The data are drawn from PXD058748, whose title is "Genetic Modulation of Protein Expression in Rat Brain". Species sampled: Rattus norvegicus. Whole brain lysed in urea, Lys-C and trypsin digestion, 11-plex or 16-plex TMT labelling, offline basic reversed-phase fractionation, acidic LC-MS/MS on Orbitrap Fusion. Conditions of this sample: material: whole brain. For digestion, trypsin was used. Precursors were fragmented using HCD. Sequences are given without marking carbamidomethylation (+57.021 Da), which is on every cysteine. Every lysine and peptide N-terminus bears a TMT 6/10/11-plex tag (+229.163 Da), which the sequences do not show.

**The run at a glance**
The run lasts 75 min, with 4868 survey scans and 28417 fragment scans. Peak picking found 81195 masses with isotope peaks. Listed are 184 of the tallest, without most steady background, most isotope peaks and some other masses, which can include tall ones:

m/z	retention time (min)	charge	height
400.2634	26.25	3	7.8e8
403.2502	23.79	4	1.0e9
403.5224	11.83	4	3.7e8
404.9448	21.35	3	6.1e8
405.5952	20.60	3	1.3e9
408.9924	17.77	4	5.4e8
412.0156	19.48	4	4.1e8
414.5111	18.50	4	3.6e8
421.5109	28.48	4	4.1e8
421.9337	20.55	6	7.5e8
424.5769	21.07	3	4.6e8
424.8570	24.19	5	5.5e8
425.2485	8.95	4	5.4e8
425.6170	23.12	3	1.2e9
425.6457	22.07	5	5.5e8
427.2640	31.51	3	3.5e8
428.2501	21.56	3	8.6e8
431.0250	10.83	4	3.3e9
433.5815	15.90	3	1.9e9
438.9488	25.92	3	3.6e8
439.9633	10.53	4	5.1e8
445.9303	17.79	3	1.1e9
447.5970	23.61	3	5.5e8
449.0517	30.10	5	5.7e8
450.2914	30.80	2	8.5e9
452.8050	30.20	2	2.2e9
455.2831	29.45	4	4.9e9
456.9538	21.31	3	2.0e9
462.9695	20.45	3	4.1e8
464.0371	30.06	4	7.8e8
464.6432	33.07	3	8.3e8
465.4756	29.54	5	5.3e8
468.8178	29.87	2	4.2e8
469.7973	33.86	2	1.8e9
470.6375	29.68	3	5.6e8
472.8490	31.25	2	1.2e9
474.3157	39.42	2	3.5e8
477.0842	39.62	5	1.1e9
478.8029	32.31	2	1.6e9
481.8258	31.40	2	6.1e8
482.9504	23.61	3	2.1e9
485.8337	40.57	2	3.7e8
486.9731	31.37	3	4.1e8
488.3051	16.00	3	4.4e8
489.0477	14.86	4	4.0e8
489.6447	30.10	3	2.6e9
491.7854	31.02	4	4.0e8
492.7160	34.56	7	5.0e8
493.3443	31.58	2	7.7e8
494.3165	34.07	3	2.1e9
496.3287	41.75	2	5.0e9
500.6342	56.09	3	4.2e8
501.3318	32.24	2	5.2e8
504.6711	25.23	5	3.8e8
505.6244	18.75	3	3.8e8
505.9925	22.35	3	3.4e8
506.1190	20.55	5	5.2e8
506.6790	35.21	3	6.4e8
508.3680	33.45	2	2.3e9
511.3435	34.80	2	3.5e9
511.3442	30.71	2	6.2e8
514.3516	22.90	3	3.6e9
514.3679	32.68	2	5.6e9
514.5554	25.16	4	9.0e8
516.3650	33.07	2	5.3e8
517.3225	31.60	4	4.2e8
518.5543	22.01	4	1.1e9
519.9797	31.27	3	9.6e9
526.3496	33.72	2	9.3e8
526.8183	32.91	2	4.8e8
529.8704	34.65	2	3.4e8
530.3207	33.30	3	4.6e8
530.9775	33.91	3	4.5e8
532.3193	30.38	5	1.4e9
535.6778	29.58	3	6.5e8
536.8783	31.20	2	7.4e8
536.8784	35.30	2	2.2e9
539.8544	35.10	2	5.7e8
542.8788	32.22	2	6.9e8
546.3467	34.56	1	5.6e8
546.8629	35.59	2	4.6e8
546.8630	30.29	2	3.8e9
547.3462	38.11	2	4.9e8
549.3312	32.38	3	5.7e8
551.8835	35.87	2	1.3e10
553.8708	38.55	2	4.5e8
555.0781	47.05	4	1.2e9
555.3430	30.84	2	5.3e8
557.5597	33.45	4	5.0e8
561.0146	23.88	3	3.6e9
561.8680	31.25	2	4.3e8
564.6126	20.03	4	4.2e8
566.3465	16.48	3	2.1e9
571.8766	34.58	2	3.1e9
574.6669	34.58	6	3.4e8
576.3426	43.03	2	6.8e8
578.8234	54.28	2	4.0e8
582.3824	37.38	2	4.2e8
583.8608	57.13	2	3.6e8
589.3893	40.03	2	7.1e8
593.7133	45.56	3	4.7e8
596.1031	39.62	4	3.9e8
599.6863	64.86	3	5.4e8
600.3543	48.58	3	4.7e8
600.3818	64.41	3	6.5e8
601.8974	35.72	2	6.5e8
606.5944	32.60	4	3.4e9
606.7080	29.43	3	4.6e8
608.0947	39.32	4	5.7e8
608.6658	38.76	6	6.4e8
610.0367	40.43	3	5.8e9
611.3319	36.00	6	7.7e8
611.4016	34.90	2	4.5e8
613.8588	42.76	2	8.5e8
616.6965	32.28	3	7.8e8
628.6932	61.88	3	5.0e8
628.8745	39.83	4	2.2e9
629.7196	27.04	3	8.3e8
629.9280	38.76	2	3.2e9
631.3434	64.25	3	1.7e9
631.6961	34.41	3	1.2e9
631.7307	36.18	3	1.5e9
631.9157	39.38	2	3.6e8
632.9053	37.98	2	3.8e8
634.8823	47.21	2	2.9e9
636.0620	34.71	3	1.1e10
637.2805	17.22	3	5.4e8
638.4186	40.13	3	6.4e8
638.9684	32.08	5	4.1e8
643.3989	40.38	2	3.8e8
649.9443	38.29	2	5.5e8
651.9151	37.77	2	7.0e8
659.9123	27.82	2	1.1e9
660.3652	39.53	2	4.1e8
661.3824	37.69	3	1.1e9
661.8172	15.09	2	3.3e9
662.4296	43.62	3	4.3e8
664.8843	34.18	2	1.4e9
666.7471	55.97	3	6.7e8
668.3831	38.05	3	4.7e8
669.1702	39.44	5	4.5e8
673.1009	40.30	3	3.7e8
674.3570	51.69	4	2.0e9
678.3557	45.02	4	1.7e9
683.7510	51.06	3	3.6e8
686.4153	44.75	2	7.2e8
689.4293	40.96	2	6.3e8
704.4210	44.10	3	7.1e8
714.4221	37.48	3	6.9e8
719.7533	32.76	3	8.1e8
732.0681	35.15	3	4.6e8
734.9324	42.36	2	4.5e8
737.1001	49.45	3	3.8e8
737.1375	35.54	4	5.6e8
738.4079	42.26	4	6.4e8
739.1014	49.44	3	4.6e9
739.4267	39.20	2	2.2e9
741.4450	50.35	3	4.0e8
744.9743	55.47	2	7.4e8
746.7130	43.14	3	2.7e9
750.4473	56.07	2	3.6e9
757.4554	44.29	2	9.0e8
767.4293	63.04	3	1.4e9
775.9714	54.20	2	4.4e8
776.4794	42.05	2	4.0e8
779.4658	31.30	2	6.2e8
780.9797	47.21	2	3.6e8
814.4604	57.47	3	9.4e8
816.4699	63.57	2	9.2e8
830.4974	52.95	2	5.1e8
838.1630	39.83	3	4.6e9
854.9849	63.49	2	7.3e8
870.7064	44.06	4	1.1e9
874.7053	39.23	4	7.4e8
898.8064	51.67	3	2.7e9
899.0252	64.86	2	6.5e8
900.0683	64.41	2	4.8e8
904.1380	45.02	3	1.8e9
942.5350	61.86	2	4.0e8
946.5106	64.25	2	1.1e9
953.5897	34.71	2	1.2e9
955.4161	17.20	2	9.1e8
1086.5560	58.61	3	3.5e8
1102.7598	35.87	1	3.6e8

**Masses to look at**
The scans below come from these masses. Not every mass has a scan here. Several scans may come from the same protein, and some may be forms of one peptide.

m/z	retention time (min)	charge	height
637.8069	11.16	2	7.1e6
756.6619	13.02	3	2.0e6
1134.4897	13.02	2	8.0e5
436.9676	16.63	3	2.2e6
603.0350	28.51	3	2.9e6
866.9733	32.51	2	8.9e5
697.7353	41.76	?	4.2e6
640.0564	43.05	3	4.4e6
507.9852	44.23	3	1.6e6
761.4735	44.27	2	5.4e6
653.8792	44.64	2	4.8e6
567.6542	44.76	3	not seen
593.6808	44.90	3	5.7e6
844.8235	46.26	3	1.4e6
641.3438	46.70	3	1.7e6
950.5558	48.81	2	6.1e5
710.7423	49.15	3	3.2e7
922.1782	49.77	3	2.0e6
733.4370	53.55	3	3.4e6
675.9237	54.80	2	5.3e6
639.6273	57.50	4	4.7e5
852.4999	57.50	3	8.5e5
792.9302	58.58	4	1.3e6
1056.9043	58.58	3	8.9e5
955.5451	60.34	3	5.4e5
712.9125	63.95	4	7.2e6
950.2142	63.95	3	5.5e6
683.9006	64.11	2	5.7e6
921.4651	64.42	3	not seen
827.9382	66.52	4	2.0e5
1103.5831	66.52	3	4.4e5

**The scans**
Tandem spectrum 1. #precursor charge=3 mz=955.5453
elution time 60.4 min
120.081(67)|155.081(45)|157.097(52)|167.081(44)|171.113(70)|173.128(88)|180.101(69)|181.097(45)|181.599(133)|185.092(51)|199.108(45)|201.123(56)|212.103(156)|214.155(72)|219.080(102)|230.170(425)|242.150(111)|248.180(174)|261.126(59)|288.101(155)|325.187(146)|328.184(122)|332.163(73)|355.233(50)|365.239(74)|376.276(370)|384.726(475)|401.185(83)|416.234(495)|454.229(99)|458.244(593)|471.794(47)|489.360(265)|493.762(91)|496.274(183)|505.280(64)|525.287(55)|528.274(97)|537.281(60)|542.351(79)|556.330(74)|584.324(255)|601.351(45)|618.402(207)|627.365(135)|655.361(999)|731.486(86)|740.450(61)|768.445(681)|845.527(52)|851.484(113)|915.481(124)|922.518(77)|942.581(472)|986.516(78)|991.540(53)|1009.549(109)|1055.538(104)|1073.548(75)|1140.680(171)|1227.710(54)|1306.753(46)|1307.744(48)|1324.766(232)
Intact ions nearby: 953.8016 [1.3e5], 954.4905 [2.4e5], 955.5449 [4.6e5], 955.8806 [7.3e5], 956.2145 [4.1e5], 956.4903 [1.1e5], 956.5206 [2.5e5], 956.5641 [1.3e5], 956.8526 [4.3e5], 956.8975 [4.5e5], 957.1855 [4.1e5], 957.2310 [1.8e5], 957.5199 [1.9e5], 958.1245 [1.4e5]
Call: ADPAALM(ox)ASLQLLPSPTPNLEIK
How sure: 99%
Matched peaks: int PS-CO 157.097; int PS-H2O 167.081; int PT-CO 171.113; int SL-CO 173.128; int PT-H2O 181.097; int PS 185.092; int PT 199.108; int SL 201.123; int PN 212.103; int LQ-CO 214.155; int M(ox)A 219.080; intact tag 230.170; int LQ 242.150; int LM(ox) 261.126; int PNL 325.187; int ALM(ox) 332.163; int LQL 355.233; y1+ 376.276; b2+ 416.234; int PNLE 454.229; y6++ 471.794; y2+ 489.360; a4+ 556.330; b4+ 584.324; y3+ 618.402; a5+ 627.365; b5+ 655.361; y4+ 731.486; a6+ 740.450; b6+ 768.445; y5+ 845.527; b7-CH4SO+ 851.484; b7+ 915.481; b8-CH4SO+ 922.518; y6+ 942.581; b8+ 986.516; b9-CH4SO+ 1009.549; b9-H2O+ 1055.538; b9+ 1073.548; y8+ 1140.680; y9+ 1227.710; y10-H2O+ 1306.753; y10-NH3+ 1307.744; y10+ 1324.766

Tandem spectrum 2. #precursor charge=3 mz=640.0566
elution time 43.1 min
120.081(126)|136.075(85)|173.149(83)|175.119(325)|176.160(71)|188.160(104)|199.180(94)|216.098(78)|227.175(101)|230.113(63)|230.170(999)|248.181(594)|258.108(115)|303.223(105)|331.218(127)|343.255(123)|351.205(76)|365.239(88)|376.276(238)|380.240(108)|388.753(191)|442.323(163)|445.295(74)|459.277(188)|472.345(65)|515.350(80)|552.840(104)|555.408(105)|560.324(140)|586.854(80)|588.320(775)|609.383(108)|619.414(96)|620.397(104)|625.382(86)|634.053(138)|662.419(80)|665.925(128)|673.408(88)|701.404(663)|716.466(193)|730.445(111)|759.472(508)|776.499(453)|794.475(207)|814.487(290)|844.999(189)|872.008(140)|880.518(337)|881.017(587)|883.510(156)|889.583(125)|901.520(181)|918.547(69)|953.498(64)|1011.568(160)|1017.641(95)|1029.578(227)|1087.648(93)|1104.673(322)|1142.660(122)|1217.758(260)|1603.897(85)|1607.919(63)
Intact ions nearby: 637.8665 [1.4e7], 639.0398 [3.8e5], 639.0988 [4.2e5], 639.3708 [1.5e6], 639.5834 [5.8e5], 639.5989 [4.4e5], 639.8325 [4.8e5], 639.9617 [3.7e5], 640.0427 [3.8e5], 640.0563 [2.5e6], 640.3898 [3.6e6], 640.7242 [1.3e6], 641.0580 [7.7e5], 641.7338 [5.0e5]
Call: TQEILSQLPFKR
How sure: 99%
Matched peaks: F immonium 120.081; y1+ 175.119; int IL-CO 199.180; int SQ 216.098; int IL 227.175; int QE-CO 230.113; intact tag 230.170; int QE 258.108; a1+ 303.223; b1+ 331.218; y4-NH3++ 380.240; y4++ 388.753; y5++ 445.295; b2+ 459.277; y2-NH3+ 515.350; y7++ 552.840; a3+ 560.324; b3+ 588.320; y8++ 609.383; p-H2O+++ 634.053; y3-NH3+ 662.419; y9++ 665.925; a4+ 673.408; b4+ 701.404; y10++ 730.445; y4-NH3+ 759.472; y4+ 776.499; y11++ 794.475; b5+ 814.487; b6-H2O+ 883.510; y5+ 889.583; b6+ 901.520; b7-H2O+ 1011.568; y6+ 1017.641; b7+ 1029.578; y7-NH3+ 1087.648; y7+ 1104.673; b8+ 1142.660; y8+ 1217.758

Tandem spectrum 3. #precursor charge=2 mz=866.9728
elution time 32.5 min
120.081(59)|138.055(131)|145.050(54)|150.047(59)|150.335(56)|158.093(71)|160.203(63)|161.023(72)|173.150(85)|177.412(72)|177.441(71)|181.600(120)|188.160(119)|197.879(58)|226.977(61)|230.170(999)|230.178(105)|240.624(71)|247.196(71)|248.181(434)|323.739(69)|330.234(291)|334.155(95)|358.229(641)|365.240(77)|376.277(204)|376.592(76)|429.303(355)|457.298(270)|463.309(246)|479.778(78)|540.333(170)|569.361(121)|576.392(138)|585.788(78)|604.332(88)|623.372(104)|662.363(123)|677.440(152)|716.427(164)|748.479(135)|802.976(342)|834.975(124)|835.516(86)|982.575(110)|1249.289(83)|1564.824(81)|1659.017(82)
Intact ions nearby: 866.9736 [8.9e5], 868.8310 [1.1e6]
Call: QVM(ox)M(ox)FSATLSK
How sure: 99%
Matched peaks: F immonium 120.081; intact tag 230.170; a1+ 330.234; b1+ 358.229; y1+ 376.277; a2+ 429.303; b2+ 457.298; y2+ 463.309; b3-CH4SO+ 540.333; y3+ 576.392; b3+ 604.332; y4+ 677.440; y5+ 748.479; p-CH4SO++ 834.975; y6+ 835.516; y7+ 982.575

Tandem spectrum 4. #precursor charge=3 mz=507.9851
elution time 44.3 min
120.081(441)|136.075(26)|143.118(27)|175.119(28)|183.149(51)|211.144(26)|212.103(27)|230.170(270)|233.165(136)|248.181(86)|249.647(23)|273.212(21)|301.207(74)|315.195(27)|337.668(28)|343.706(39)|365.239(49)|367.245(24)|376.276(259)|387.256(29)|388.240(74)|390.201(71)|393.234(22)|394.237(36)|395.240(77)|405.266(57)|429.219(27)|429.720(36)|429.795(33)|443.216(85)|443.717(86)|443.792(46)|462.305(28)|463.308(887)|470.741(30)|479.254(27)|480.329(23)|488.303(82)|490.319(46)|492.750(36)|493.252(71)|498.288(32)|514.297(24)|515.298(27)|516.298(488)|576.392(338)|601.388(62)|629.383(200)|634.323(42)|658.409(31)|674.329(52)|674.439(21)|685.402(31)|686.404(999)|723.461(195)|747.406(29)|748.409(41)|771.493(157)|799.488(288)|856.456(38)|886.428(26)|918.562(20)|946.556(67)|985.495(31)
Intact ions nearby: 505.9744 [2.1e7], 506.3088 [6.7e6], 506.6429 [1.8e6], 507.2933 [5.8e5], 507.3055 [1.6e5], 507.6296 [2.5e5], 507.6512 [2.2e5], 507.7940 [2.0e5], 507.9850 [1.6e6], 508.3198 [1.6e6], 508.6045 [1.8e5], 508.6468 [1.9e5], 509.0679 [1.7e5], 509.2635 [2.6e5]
Call: ASQLGIFISK
How sure: 99%
Matched peaks: F immonium 120.081; intact tag 230.170; a1+ 273.212; b1+ 301.207; y1+ 376.276; b2+ 388.240; y2+ 463.308; a3+ 488.303; b3-H2O+ 498.288; b3+ 516.298; y3+ 576.392; a4+ 601.388; b4+ 629.383; a5+ 658.409; b5+ 686.404; y4+ 723.461; a6+ 771.493; b6+ 799.488; a7+ 918.562; b7+ 946.556

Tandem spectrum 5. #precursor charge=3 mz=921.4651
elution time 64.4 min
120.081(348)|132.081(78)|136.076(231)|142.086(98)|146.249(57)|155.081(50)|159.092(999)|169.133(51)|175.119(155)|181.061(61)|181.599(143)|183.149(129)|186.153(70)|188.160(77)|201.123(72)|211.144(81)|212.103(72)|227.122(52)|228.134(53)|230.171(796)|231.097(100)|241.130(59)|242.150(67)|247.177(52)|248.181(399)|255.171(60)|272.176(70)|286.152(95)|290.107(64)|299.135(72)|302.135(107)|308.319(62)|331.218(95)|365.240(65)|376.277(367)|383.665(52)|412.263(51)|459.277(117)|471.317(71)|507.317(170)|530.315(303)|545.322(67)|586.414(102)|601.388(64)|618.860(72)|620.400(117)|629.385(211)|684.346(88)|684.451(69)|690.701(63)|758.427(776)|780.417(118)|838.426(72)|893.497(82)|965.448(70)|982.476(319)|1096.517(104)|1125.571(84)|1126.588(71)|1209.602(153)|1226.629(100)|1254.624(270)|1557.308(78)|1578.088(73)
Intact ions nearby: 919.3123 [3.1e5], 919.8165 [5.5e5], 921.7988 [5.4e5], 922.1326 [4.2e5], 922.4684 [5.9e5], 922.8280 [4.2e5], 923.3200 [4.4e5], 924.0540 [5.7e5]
Call: TQAVEYFGEWILNPSNYAFQR
How sure: 99%
Matched peaks: F immonium 120.081; Y immonium 136.076; W immonium 159.092; y1+ 175.119; int NP 212.103; int LN 228.134; intact tag 230.171; y2-NH3+ 286.152; int NPS 299.135; b1+ 331.218; b2+ 459.277; b3+ 530.315; a4+ 601.388; b4+ 629.385; y5+ 684.346; b5+ 758.427; y8-NH3+ 965.448; y8+ 982.476; y9+ 1096.517; b8+ 1125.571; y10+ 1209.602; a9+ 1226.629; b9+ 1254.624

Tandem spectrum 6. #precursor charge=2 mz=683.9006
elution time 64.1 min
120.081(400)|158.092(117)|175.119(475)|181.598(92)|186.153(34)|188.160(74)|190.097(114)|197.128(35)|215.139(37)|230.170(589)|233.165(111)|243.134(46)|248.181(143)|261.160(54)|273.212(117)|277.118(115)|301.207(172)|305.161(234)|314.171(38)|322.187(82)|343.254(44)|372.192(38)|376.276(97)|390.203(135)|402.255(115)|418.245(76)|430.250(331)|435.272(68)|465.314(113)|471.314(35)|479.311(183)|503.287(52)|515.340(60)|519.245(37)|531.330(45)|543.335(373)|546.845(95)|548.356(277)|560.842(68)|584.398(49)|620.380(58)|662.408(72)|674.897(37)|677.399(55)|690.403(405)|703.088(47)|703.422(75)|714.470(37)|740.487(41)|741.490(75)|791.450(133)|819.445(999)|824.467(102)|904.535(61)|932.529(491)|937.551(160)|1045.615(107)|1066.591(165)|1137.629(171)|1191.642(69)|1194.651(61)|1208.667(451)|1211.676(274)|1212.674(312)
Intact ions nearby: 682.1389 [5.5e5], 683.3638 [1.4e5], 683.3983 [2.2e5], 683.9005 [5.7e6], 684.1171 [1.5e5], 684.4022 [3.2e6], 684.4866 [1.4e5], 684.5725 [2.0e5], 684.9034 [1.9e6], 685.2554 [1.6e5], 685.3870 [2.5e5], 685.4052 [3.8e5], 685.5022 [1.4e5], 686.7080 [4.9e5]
Call: AELFELLFR
How sure: 50%
Competing matches: AEIFEIIFR, probability 50%
These differ only by I and L, which have the same mass.
Matched peaks, assuming the first: F immonium 120.081; y1-NH3+ 158.092; y1+ 175.119; int EL-CO 215.139; intact tag 230.170; int LF-CO 233.165; int EL 243.134; int LF 261.160; a1+ 273.212; int FE 277.118; b1+ 301.207; y2-NH3+ 305.161; y2+ 322.187; int ELF-H2O 372.192; int ELF 390.203; a2+ 402.255; y3-NH3+ 418.245; b2+ 430.250; y3+ 435.272; int LFEL 503.287; a3+ 515.340; int ELFE 519.245; y4-NH3+ 531.330; b3+ 543.335; y4+ 548.356; a4+ 662.408; p-H2O++ 674.897; y5+ 677.399; b4+ 690.403; a5+ 791.450; b5+ 819.445; y6+ 824.467; a6+ 904.535; b6+ 932.529; y7+ 937.551; b7+ 1045.615; y8+ 1066.591

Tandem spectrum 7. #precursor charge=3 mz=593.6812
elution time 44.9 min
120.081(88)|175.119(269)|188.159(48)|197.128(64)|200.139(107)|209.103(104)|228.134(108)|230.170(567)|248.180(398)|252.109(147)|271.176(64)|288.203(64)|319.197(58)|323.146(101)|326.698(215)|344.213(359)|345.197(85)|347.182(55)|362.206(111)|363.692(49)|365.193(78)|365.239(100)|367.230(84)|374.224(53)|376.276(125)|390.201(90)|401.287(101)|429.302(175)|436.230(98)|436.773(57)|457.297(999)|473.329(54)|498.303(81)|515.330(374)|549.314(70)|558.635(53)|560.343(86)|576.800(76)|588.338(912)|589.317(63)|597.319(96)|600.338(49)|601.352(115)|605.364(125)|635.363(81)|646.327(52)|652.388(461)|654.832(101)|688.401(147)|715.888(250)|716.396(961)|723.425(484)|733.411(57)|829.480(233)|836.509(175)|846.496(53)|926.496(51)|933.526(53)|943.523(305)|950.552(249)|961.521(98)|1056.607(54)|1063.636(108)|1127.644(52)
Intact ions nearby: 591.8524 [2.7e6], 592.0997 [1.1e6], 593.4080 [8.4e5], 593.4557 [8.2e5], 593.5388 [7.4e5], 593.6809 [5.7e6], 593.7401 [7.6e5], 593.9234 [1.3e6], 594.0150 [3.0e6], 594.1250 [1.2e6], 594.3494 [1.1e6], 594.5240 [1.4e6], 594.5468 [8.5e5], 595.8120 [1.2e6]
Call: NLMQLNLAHNILR
How sure: 99%
Matched peaks: y1+ 175.119; int LN-CO 200.139; int AH 209.103; int LN 228.134; intact tag 230.170; int HN 252.109; y2-NH3+ 271.176; y2+ 288.203; int AHN 323.146; y5++ 326.698; b1+ 344.213; int HNI 365.193; y3+ 401.287; a2+ 429.302; int NLAH 436.230; b2+ 457.297; y4-NH3+ 498.303; y4+ 515.330; a3+ 560.343; b3+ 588.338; y5-NH3+ 635.363; y5+ 652.388; a4+ 688.401; b4+ 716.396; y6+ 723.425; b5+ 829.480; y7+ 836.509; b6-NH3+ 926.496; y8-NH3+ 933.526; b6+ 943.523; y8+ 950.552; b7+ 1056.607; y9+ 1063.636; b8+ 1127.644

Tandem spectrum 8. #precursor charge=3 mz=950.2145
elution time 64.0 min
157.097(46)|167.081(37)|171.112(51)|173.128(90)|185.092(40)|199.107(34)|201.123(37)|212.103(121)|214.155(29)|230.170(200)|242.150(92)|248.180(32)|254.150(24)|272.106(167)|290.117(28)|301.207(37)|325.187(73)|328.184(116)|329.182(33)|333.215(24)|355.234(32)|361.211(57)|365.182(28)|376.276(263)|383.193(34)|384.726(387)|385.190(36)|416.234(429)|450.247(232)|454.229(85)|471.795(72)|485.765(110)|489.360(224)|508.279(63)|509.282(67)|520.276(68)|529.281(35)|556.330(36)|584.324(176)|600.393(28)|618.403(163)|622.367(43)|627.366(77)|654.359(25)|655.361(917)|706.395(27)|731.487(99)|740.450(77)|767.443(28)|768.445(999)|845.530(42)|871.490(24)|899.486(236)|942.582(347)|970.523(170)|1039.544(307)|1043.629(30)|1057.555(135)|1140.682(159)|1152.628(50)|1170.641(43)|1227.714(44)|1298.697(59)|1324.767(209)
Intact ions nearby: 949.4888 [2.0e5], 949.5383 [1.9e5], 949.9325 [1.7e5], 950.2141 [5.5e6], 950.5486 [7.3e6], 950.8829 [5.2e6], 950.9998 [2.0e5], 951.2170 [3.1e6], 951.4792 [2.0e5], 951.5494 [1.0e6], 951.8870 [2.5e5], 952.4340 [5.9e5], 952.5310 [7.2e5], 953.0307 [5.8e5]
Compared with scan 1, the neutral mass is about 15.99 Da lighter. Shared peaks include scan 1's y3+, y4+, y5+, y6+, y6++, y8+, y9+ and y10+. Shifted by that mass: that scan's b7+ to 899.486, b8+ to 970.523, b9+ to 1057.555.
Call: ADPAALMASLQLLPSPTPNLEIK
How sure: 99%
Matched peaks: int PS-CO 157.097; int PS-H2O 167.081; int PT-CO 171.112; int SL-CO 173.128; int PS 185.092; int PT 199.107; int SL 201.123; int PN 212.103; int LQ-CO 214.155; intact tag 230.170; int LQ 242.150; int MAS-H2O 272.106; int MAS 290.117; b1+ 301.207; int PNL 325.187; int SLQ 329.182; int LQL 355.234; y1+ 376.276; int PSPT 383.193; b2+ 416.234; int PNLE 454.229; y6++ 471.795; y2+ 489.360; a4+ 556.330; b4+ 584.324; y3-H2O+ 600.393; y3+ 618.403; a5+ 627.366; b5+ 655.361; y4+ 731.487; a6+ 740.450; b6+ 768.445; y5+ 845.530; a7+ 871.490; b7+ 899.486; y6+ 942.582; b8+ 970.523; b9-H2O+ 1039.544; y7+ 1043.629; b9+ 1057.555; y8+ 1140.682; b10-H2O+ 1152.628; b10+ 1170.641; y9+ 1227.714; b11+ 1298.697; y10+ 1324.767

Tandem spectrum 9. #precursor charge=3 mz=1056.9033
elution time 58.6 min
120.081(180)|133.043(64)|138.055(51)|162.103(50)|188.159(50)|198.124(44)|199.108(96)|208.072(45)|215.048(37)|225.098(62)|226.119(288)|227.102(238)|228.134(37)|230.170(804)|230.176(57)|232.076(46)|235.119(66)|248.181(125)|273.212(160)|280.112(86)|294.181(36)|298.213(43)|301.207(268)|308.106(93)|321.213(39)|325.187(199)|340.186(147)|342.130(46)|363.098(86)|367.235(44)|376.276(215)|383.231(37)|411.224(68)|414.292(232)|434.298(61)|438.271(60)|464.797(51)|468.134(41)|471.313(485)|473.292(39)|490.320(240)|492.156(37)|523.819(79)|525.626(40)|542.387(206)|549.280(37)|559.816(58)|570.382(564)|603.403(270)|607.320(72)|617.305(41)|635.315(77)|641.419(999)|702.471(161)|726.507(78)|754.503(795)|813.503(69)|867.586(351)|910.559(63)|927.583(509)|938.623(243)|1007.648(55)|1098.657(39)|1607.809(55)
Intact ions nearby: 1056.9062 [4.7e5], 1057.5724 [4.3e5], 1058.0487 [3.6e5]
Call: ALGVALLACFCSDPELASHPQVLNK
How sure: 99%
Matched peaks: F immonium 120.081; C(cam) immonium 133.043; int PQ-CO 198.124; int PE-CO 199.108; int SH 225.098; int PQ 226.119; int PE 227.102; int QV 228.134; intact tag 230.170; int AC 232.076; int HP 235.119; a1+ 273.212; int CF-CO 280.112; int ALL 298.213; b1+ 301.207; int CF 308.106; int PQV 325.187; int PEL 340.186; int DPE 342.130; int CSD 363.098; y1+ 376.276; int PELA 411.224; b2+ 414.292; int PQVL 438.271; int CFC 468.134; b3+ 471.313; y2-NH3+ 473.292; y2+ 490.320; a4+ 542.387; b4+ 570.382; y3+ 603.403; int PELASH 635.315; b5+ 641.419; y4+ 702.471; a6+ 726.507; b6+ 754.503; y5-NH3+ 813.503; b7+ 867.586; y6-NH3+ 910.559; y6+ 927.583; b8+ 938.623; b9+ 1098.657; b13+ 1607.809

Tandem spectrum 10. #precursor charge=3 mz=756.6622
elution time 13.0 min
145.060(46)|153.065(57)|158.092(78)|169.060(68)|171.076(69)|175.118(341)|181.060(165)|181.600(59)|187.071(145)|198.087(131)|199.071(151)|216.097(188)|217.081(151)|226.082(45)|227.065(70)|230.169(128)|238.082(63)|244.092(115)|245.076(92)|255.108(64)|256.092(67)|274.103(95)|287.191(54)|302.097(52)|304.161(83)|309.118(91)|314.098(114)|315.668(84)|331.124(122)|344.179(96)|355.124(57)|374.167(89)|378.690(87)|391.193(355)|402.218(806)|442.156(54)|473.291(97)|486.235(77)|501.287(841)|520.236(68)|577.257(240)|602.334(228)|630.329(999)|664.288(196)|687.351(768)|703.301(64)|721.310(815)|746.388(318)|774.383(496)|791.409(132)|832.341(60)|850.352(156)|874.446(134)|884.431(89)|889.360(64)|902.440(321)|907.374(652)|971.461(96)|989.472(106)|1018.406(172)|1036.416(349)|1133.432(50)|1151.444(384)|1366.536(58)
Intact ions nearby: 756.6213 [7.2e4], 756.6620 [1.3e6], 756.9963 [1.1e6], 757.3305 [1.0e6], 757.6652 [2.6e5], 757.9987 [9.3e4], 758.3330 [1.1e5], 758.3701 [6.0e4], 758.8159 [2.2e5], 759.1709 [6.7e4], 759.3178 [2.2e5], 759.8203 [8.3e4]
Call: GDVEGSQSQDEGEGSGESER
How sure: 99%
Matched peaks: int GS 145.060; y1-NH3+ 158.092; int EG-H2O 169.060; y1+ 175.118; int EG 187.071; int SQ-H2O 198.087; int ES-H2O 199.071; int SQ 216.097; int ES 217.081; int DE-H2O 227.065; intact tag 230.169; int QD 244.092; int DE 245.076; int EGS-H2O 256.092; int EGS 274.103; b1+ 287.191; int DEG 302.097; y2+ 304.161; int SQD 331.124; y3-NH3+ 374.167; y3+ 391.193; b2+ 402.218; a3+ 473.291; b3+ 501.287; y4+ 520.236; y5+ 577.257; a4+ 602.334; b4+ 630.329; y6+ 664.288; b5+ 687.351; y7-H2O+ 703.301; y7+ 721.310; a6+ 746.388; b6+ 774.383; y8-H2O+ 832.341; y8+ 850.352; a7+ 874.446; b7-H2O+ 884.431; y9-H2O+ 889.360; b7+ 902.440; y9+ 907.374; b8-H2O+ 971.461; b8+ 989.472; y10-H2O+ 1018.406; y10+ 1036.416; y11-H2O+ 1133.432; y11+ 1151.444; y13+ 1366.536

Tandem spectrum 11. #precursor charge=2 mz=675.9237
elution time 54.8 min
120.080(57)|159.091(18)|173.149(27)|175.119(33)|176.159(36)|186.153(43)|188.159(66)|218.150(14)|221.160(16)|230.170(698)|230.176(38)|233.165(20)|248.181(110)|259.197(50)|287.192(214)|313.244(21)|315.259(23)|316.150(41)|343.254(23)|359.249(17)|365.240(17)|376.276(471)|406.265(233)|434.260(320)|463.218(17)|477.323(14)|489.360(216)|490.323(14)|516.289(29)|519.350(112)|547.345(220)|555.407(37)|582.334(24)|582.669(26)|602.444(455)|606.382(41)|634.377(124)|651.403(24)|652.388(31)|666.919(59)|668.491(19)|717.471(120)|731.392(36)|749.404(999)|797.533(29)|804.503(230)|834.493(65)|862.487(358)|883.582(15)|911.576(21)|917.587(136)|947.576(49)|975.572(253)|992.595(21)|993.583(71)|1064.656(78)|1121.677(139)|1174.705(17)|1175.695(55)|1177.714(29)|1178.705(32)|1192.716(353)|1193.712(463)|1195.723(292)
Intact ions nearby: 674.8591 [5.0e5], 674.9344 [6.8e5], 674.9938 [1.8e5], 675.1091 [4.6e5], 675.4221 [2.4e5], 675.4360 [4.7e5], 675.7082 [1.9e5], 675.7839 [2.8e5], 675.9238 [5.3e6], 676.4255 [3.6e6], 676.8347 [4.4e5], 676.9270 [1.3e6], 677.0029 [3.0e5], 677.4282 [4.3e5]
Call: GFLSDLLK
How sure: 99%
Matched peaks: F immonium 120.080; intact tag 230.170; a1+ 259.197; b1+ 287.192; int LSD 316.150; y1-NH3+ 359.249; y1+ 376.276; a2+ 406.265; b2+ 434.260; int FLSD 463.218; y2+ 489.360; a3+ 519.350; b3+ 547.345; y3+ 602.444; a4+ 606.382; b4+ 634.377; p-H2O++ 666.919; y4+ 717.471; b5-H2O+ 731.392; b5+ 749.404; y5+ 804.503; a6+ 834.493; b6+ 862.487; y6+ 917.587; a7+ 947.576; b7+ 975.572; y7+ 1064.656

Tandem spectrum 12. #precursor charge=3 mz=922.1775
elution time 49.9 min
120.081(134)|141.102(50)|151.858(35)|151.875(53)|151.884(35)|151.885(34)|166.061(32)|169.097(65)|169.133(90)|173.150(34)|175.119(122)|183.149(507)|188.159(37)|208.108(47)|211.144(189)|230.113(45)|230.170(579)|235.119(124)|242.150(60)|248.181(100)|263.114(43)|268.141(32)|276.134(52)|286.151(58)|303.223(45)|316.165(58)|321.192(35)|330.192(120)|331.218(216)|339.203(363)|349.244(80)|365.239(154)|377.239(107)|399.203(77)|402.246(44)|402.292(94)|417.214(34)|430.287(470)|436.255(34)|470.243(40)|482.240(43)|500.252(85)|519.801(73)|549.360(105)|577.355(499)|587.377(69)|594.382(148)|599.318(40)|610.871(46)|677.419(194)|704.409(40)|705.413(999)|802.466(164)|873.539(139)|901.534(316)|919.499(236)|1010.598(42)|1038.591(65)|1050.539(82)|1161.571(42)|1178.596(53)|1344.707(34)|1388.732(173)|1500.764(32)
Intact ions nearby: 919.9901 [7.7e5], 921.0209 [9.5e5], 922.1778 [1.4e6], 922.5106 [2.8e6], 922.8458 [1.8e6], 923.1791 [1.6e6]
Call: TVFQPVHPIQPIQMPAFTTVQR
How sure: 99%
Matched peaks: F immonium 120.081; int PA-CO 141.102; int PA 169.097; y1+ 175.119; int PI-CO 183.149; int PI 211.144; intact tag 230.170; int HP 235.119; int IQ 242.150; int FQ 276.134; y2-NH3+ 286.151; a1+ 303.223; int PAF 316.165; b1+ 331.218; int PIQ 339.203; y3+ 402.246; a2+ 402.292; int PAFT 417.214; b2+ 430.287; int PIQP 436.255; int PIQM 470.243; b7++ 519.801; a3+ 549.360; b3+ 577.355; a4+ 677.419; b4+ 705.413; b5+ 802.466; a6+ 873.539; b6+ 901.534; y8+ 919.499; a7+ 1010.598; b7+ 1038.591; y9+ 1050.539; y10-NH3+ 1161.571; y10+ 1178.596; y12+ 1388.732

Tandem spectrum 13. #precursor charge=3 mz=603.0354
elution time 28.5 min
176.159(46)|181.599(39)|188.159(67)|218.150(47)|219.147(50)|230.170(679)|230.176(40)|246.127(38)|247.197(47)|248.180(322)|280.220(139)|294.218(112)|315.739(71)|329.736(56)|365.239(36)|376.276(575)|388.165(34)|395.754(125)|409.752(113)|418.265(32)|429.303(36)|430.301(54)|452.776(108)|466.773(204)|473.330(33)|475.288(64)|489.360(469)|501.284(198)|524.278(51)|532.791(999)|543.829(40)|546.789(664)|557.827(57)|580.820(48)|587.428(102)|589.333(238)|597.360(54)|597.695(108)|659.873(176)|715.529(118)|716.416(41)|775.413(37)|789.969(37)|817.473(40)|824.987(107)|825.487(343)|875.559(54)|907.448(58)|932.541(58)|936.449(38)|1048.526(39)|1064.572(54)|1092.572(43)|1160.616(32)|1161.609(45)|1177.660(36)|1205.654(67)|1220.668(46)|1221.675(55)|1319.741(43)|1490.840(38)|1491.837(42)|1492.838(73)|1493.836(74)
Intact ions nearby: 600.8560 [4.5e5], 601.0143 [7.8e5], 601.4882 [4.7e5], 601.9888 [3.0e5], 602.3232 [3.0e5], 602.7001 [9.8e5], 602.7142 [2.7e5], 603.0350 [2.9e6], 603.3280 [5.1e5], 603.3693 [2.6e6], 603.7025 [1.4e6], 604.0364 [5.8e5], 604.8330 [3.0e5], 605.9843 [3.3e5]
Call: KACNCLLLK
How sure: 99%
Matched peaks: intact tag 230.170; b1++ 294.218; b2++ 329.736; y1+ 376.276; int NCL 388.165; b3++ 409.752; b4++ 466.773; y2+ 489.360; b5++ 546.789; b1+ 587.428; p-NH3+++ 597.360; p-NH3+++ M+1 597.695; b7++ 659.873; y4+ 715.529; b8++ 716.416; y5+ 875.559; b4+ 932.541; a5+ 1064.572; b5+ 1092.572; a6+ 1177.660; b6+ 1205.654; y8+ 1220.668; y8+ M+1 1221.675

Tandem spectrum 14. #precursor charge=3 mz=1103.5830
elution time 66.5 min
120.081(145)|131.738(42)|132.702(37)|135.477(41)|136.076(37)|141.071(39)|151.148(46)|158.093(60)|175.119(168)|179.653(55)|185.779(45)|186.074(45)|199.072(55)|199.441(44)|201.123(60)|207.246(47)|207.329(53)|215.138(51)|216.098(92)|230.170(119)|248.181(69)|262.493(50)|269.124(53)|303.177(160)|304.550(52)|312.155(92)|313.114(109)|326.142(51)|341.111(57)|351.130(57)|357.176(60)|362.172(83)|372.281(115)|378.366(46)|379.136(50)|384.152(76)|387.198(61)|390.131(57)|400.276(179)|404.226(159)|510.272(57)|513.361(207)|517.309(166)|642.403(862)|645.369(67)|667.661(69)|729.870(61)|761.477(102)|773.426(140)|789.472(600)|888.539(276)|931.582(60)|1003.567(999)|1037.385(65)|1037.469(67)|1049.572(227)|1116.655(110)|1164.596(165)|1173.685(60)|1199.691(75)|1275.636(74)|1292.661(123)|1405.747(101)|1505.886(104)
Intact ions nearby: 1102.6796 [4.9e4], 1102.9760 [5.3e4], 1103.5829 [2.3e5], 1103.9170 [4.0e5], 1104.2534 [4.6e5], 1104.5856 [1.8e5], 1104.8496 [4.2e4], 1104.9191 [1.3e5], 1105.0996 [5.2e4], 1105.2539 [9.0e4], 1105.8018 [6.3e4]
Call: GLLEFVDITATNNTNAIQDYLQQLTGAR
How sure: 99%
Matched peaks: F immonium 120.081; Y immonium 136.076; y1-NH3+ 158.093; y1+ 175.119; int IT 215.138; int TN 216.098; intact tag 230.170; y3+ 303.177; int IQD 357.176; int FVD 362.172; a2+ 372.281; y4-NH3+ 387.198; b2+ 400.276; y4+ 404.226; b3+ 513.361; y5+ 517.309; b4+ 642.403; y6+ 645.369; a5+ 761.477; y7+ 773.426; b5+ 789.472; b6+ 888.539; b7+ 1003.567; y9+ 1049.572; b8+ 1116.655; y10+ 1164.596; b9-H2O+ 1199.691; y11-NH3+ 1275.636; y11+ 1292.661; y12+ 1405.747

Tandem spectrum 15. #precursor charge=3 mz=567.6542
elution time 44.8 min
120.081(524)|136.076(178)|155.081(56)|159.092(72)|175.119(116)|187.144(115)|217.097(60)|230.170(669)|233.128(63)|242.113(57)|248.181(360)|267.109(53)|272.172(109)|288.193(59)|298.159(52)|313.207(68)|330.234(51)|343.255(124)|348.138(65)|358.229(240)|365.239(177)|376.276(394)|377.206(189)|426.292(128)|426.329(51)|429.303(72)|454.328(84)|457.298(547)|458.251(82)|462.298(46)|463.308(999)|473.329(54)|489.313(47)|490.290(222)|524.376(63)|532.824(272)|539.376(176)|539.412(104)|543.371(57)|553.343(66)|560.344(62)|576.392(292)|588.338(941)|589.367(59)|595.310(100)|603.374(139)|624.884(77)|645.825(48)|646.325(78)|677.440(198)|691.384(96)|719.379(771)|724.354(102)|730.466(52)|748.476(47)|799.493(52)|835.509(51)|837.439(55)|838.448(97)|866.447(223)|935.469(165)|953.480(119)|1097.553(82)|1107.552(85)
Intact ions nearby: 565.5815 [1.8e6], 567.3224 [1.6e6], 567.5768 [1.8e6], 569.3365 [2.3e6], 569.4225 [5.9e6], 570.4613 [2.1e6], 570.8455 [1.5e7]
Against scan 3, the neutral mass is about 31.99 Da lighter. The peaks in common include scan 3's b1+, b2+, y1+, y2+, y3+, y4+, y5+ and y6+.
Call: QVMMFSATLSK
How sure: 99%
Matched peaks: F immonium 120.081; intact tag 230.170; a1+ 330.234; b1+ 358.229; y1+ 376.276; a2+ 429.303; b2+ 457.298; y2+ 463.308; a3+ 560.344; y3+ 576.392; b3+ 588.338; y4+ 677.440; a4+ 691.384; b4+ 719.379; y5-H2O+ 730.466; y5+ 748.476; y6+ 835.509; a5+ 838.448; b5+ 866.447; b6-H2O+ 935.469; b6+ 953.480; b8-H2O+ 1107.552

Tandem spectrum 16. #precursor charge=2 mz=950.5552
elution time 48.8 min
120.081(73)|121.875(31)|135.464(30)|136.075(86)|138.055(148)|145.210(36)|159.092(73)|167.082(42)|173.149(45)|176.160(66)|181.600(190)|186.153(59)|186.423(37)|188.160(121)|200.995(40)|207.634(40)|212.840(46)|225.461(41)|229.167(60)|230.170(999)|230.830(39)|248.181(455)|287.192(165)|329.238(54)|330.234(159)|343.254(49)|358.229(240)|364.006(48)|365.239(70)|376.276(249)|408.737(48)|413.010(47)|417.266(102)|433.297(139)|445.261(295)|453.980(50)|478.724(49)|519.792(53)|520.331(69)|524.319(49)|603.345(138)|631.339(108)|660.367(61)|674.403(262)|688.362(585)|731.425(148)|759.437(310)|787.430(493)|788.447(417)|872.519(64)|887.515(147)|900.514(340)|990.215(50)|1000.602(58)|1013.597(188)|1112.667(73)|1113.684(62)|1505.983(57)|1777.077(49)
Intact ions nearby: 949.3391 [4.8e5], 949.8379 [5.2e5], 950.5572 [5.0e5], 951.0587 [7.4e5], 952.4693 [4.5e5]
Call: GASWGVLLVGGPGSGK
How sure: 99%
Matched peaks: W immonium 159.092; intact tag 230.170; b1+ 287.192; a2+ 330.234; b2+ 358.229; y1+ 376.276; a3+ 417.266; y2+ 433.297; b3+ 445.261; y3+ 520.331; a4+ 603.345; b4+ 631.339; a5+ 660.367; y5+ 674.403; b5+ 688.362; y6+ 731.425; a6+ 759.437; b6+ 787.430; y7+ 788.447; a7+ 872.519; y8+ 887.515; b7+ 900.514; y9+ 1000.602; b8+ 1013.597; b9+ 1112.667; y10+ 1113.684

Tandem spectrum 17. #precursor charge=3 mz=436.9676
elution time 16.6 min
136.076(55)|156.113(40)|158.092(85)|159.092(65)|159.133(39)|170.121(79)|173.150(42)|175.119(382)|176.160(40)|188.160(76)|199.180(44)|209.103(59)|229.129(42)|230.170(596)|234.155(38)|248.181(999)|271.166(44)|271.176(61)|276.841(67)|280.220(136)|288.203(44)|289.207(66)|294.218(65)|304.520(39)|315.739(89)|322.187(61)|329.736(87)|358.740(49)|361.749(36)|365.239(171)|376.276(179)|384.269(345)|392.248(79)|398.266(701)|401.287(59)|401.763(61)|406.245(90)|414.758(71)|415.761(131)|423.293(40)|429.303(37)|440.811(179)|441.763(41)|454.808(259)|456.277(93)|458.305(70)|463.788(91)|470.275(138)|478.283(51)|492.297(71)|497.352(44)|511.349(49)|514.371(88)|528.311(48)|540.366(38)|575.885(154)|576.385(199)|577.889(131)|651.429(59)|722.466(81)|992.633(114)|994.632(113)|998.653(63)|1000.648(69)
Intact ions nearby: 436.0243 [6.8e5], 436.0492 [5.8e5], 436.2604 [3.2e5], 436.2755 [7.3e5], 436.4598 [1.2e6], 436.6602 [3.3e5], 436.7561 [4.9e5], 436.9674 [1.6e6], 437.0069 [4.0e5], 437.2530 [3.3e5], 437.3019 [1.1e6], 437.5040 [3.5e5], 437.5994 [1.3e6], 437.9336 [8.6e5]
Call: KAHLILR
How sure: 70%
Competing matches: KAHILLR, probability 15%; KAHLLLR, probability 15%
These differ only by I and L, which have the same mass.
Matched peaks, assuming the first: y1-NH3+ 158.092; y1+ 175.119; intact tag 230.170; y2-NH3+ 271.176; y2+ 288.203; b1++ 294.218; int AHL 322.187; b2++ 329.736; b3++ 398.266; y3+ 401.287; b4++ 454.808; b5++ 511.349; y4+ 514.371; y5+ 651.429; y6+ 722.466

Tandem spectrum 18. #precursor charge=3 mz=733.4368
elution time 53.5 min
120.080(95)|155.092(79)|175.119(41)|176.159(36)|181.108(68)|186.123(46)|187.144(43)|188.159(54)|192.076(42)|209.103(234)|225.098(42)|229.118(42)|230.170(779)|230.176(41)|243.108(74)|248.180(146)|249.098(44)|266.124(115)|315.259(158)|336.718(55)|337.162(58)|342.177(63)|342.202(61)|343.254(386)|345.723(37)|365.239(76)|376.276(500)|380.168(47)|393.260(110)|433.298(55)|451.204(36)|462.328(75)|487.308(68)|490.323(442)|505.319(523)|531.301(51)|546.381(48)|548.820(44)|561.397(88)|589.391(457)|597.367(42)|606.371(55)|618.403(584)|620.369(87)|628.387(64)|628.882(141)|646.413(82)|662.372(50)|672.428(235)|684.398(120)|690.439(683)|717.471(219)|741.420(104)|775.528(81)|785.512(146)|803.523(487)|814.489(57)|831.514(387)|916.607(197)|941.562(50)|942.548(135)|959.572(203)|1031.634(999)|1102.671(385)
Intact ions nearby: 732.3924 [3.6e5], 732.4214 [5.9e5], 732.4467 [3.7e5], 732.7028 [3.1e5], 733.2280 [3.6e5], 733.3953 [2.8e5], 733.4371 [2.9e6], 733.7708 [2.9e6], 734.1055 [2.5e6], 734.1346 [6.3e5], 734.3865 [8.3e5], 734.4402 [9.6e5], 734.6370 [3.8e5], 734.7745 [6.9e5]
Call: LFVTLLDAHQNVIEK
How sure: 99%
Matched peaks: F immonium 120.080; int AH-CO 181.108; int AH 209.103; int LD 229.118; intact tag 230.170; int QN 243.108; int HQ 266.124; a1+ 315.259; int AHQ 337.162; int QNV 342.177; int LLD 342.202; b1+ 343.254; y1+ 376.276; int HQN 380.168; int AHQN 451.204; a2+ 462.328; y2-H2O+ 487.308; b2+ 490.323; y2+ 505.319; y7++ 548.820; a3+ 561.397; b3+ 589.391; y3+ 618.403; b9++ 620.369; b4-H2O+ 672.428; b10++ 684.398; b4+ 690.439; y4+ 717.471; b11++ 741.420; a5+ 775.528; b5-H2O+ 785.512; b5+ 803.523; y5-NH3+ 814.489; y5+ 831.514; b6+ 916.607; y6-H2O+ 941.562; y6-NH3+ 942.548; y6+ 959.572; b7+ 1031.634; b8+ 1102.671

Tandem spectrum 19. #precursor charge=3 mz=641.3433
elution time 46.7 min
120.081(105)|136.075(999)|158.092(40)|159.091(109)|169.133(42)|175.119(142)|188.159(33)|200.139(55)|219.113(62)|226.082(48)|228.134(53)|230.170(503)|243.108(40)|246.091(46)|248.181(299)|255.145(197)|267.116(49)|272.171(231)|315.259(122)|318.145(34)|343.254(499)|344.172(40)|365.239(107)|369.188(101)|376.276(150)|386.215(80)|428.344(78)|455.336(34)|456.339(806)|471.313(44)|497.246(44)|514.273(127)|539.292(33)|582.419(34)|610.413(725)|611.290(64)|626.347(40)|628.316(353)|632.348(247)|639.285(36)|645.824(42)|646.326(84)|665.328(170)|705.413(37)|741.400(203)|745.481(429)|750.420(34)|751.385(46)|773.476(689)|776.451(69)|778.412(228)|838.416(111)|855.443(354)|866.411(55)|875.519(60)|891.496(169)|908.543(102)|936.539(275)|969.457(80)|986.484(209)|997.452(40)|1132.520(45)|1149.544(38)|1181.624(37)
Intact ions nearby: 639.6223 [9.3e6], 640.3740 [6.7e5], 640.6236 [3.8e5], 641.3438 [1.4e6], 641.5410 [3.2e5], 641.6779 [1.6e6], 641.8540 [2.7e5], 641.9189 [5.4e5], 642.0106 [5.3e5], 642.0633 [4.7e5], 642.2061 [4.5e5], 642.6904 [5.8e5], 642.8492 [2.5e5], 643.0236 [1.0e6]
Call: LLPGYYMNLNQNPR
How sure: 99%
Matched peaks: Y immonium 136.075; y1-NH3+ 158.092; y1+ 175.119; int NL-CO 200.139; int NL 228.134; intact tag 230.170; int NQ 243.108; int MN 246.091; y2-NH3+ 255.145; y2+ 272.171; a1+ 315.259; int PGY 318.145; b1+ 343.254; y3-NH3+ 369.188; y3+ 386.215; a2+ 428.344; b2+ 456.339; y4-NH3+ 497.246; y4+ 514.273; a4+ 582.419; b4+ 610.413; y5-NH3+ 611.290; y5+ 628.316; y6+ 741.400; a5+ 745.481; b5+ 773.476; y7-NH3+ 838.416; y7+ 855.443; a6+ 908.543; b6+ 936.539; y8-NH3+ 969.457; y8+ 986.484; y9-NH3+ 1132.520; y9+ 1149.544; b8+ 1181.624

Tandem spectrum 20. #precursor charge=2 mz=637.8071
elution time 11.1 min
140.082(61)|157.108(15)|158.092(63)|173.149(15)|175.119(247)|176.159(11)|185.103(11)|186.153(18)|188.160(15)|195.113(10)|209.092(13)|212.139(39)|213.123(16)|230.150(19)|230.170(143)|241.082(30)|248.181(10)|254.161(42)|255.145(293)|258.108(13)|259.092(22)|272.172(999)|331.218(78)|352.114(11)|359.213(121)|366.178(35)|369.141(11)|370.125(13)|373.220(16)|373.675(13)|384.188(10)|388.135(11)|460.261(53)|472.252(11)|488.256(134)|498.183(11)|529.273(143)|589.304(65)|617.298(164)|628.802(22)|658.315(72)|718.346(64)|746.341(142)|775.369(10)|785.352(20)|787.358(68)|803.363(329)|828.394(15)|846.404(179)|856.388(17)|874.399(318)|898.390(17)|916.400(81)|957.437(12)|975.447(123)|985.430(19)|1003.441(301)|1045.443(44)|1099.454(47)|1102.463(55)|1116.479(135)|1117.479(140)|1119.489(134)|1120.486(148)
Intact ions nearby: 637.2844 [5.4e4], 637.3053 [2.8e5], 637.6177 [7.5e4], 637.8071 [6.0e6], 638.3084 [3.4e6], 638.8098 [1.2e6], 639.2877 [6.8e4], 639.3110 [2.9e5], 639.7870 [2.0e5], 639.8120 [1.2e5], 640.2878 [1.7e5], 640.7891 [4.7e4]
Call: EEEEGAEPR
How sure: 99%
Matched peaks: y1-H2O+ 157.108; y1-NH3+ 158.092; y1+ 175.119; intact tag 230.170; int EE-H2O 241.082; y2-H2O+ 254.161; y2-NH3+ 255.145; int EGA 258.108; int EE 259.092; y2+ 272.172; a1+ 331.218; b1+ 359.213; int EEE-H2O 370.125; y3-NH3+ 384.188; int EEE 388.135; a2+ 460.261; y4+ 472.252; b2+ 488.256; y5+ 529.273; a3+ 589.304; b3+ 617.298; p-H2O++ 628.802; y6+ 658.315; a4+ 718.346; b4+ 746.341; a5+ 775.369; b5-H2O+ 785.352; y7+ 787.358; b5+ 803.363; a6+ 846.404; b6-H2O+ 856.388; b6+ 874.399; y8-H2O+ 898.390; y8+ 916.400; a7+ 975.447; b7-H2O+ 985.430; b7+ 1003.441

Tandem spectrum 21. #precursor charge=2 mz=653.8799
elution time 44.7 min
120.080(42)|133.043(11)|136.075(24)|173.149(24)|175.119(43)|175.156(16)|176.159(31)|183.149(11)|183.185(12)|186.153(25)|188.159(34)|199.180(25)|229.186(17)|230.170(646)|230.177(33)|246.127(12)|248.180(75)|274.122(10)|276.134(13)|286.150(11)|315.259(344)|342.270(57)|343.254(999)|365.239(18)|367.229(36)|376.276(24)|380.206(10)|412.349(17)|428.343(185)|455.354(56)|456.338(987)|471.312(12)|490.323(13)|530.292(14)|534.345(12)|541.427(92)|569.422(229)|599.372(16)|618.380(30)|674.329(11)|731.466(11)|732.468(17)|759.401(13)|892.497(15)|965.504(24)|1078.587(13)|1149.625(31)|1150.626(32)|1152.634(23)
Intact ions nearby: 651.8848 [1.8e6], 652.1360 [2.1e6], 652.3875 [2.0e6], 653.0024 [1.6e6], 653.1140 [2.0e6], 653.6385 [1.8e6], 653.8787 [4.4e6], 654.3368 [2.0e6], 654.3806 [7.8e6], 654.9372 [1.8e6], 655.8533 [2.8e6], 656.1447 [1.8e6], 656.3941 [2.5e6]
Call: IFQLCLQR
How sure: 98%
Matched peaks: F immonium 120.080; C(cam) immonium 133.043; y1+ 175.119; intact tag 230.170; y2-NH3+ 286.150; a1+ 315.259; b1+ 343.254; b2+ 490.323; b3+ 618.380; b4+ 731.466

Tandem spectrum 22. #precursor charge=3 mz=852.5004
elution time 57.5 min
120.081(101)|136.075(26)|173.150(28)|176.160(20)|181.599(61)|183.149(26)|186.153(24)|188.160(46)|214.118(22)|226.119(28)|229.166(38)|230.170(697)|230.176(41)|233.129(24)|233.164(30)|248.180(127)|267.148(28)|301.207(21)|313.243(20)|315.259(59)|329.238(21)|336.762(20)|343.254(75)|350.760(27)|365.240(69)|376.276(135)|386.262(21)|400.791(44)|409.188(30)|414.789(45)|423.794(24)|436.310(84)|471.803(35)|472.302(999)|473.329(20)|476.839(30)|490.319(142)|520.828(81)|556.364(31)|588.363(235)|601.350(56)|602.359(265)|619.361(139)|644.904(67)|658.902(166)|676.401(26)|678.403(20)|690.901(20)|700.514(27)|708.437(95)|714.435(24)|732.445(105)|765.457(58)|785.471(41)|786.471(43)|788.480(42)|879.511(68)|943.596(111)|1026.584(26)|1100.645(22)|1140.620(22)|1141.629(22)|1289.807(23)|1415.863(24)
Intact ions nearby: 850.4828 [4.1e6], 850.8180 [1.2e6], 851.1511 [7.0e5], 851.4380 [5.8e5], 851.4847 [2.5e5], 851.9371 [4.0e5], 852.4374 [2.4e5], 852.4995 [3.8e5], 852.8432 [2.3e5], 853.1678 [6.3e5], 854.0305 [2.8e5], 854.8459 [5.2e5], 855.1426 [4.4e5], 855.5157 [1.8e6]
Call: LKQDPYLVNFFLENK
How sure: 99%
Matched peaks: F immonium 120.081; Y immonium 136.075; int VN 214.118; intact tag 230.170; a1+ 315.259; b1+ 343.254; b2++ 350.760; y1+ 376.276; int NFF 409.188; b3++ 414.789; b4++ 472.302; y2+ 490.319; b5++ 520.828; y3-H2O+ 601.350; b6++ 602.359; y3+ 619.361; b7++ 658.902; b2+ 700.514; b8++ 708.437; y4-H2O+ 714.435; y4+ 732.445; b9++ 765.457; y5+ 879.511; b4+ 943.596; y6+ 1026.584; y7+ 1140.620; y7+ M+1 1141.629; b8+ 1415.863

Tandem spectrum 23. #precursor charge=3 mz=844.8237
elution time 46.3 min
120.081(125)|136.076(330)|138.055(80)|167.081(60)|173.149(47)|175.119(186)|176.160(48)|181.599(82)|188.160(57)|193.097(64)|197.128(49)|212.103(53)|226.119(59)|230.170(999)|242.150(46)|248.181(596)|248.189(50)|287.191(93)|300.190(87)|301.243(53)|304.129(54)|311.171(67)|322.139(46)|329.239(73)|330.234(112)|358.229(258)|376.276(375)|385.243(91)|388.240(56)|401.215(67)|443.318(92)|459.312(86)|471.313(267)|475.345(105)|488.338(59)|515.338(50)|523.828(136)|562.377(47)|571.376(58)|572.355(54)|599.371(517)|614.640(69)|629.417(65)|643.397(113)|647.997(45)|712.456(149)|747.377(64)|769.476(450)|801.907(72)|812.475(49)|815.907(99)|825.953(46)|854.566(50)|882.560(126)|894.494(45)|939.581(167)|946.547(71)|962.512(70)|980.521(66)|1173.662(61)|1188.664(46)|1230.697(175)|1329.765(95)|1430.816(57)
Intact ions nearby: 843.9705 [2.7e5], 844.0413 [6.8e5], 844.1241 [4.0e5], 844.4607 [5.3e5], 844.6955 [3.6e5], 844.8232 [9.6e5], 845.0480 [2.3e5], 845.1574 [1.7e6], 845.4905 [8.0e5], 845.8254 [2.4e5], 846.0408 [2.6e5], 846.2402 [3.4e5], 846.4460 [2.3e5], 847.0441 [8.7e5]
Call: GAIQLGIGYTVGNLTSKPER
How sure: 99%
Matched peaks: Y immonium 136.076; y1+ 175.119; intact tag 230.170; int IQ 242.150; b1+ 287.191; int GYT-H2O 304.129; int GYT 322.139; a2+ 330.234; b2+ 358.229; y3+ 401.215; a3+ 443.318; b3+ 471.313; a4+ 571.376; b4+ 599.371; int TSKP 643.397; b5+ 712.456; b6+ 769.476; y13++ 825.953; a7+ 854.566; b7+ 882.560; b8+ 939.581; y6+ 946.547; y9+ 1230.697; y10+ 1329.765; y11+ 1430.816

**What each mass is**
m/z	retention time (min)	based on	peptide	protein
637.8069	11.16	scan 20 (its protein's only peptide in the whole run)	EEEEGAEPR	Akap17a (rests on one peptide)
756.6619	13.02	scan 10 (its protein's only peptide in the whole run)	GDVEGSQSQDEGEGSGESER	Smc3 (rests on one peptide)
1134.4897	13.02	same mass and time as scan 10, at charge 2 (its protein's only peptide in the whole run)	GDVEGSQSQDEGEGSGESER	Smc3 (rests on one peptide)
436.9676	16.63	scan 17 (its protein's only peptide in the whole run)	KAHLILR (I or L uncertain)	Astn2 (rests on one peptide)
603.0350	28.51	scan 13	KACNCLLLK	Eno2 (or a close relative)
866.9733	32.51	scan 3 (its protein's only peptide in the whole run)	QVM(ox)M(ox)FSATLSK	Ddx39b (rests on one peptide)
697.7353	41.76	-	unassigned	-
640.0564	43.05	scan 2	TQEILSQLPFKR	Glrx
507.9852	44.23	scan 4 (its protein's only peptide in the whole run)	ASQLGIFISK	Pdzd11 (rests on one peptide)
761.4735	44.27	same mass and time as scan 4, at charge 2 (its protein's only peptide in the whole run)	ASQLGIFISK	Pdzd11 (rests on one peptide)
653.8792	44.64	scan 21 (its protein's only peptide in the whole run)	IFQLCLQR	Acad10 (rests on one peptide)
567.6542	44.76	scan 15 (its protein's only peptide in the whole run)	QVMMFSATLSK	Ddx39b (rests on one peptide)
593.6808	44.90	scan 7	NLMQLNLAHNILR	Prelp
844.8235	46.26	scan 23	GAIQLGIGYTVGNLTSKPER	Pip5k1b
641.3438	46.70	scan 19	LLPGYYMNLNQNPR	Pip5k1b (or a close relative)
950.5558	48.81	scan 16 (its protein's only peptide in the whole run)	GASWGVLLVGGPGSGK	Ankrd50 (rests on one peptide)
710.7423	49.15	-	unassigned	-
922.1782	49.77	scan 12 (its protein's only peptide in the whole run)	TVFQPVHPIQPIQMPAFTTVQR	Cnot10 (rests on one peptide)
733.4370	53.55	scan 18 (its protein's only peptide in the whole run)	LFVTLLDAHQNVIEK	F-box protein 27 (A0ABK0LC94) (rests on one peptide)
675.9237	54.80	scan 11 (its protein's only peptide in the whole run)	GFLSDLLK	Calb2 (rests on one peptide)
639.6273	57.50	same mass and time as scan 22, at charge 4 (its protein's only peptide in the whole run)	LKQDPYLVNFFLENK	Fhip2a (rests on one peptide)
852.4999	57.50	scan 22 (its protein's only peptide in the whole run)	LKQDPYLVNFFLENK	Fhip2a (rests on one peptide)
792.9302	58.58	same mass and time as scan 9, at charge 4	ALGVALLACFCSDPELASHPQVLNK	Ncdn
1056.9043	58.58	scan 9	ALGVALLACFCSDPELASHPQVLNK	Ncdn
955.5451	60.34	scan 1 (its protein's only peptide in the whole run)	ADPAALM(ox)ASLQLLPSPTPNLEIK	Aldh1a2 (rests on one peptide)
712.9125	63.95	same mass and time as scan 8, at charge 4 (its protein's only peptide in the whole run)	ADPAALMASLQLLPSPTPNLEIK	Aldh1a2 (rests on one peptide)
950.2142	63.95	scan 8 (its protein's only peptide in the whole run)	ADPAALMASLQLLPSPTPNLEIK	Aldh1a2 (rests on one peptide)
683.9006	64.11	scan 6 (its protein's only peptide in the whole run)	AELFELLFR (I or L uncertain)	Xpo6 (rests on one peptide)
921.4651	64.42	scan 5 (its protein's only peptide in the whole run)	TQAVEYFGEWILNPSNYAFQR	Madd (rests on one peptide)
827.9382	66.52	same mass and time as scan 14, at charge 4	GLLEFVDITATNNTNAIQDYLQQLTGAR	Glrx
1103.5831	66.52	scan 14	GLLEFVDITATNNTNAIQDYLQQLTGAR	Glrx

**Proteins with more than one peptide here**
- Scans 2 and 14: 2 peptides of Glutaredoxin-1 (Glrx, Q9ESH6). These scans cover residues 29-68 of its 107 residues.
- Scans 19 and 23: 2 peptides of Phosphatidylinositol 4-phosphate 5-kinase type-1 beta (Pip5k1b, Q5CZZ9). These scans cover residues 31-50 and 151-164 of its 539 residues. 1 of the peptides could also come from a close relative.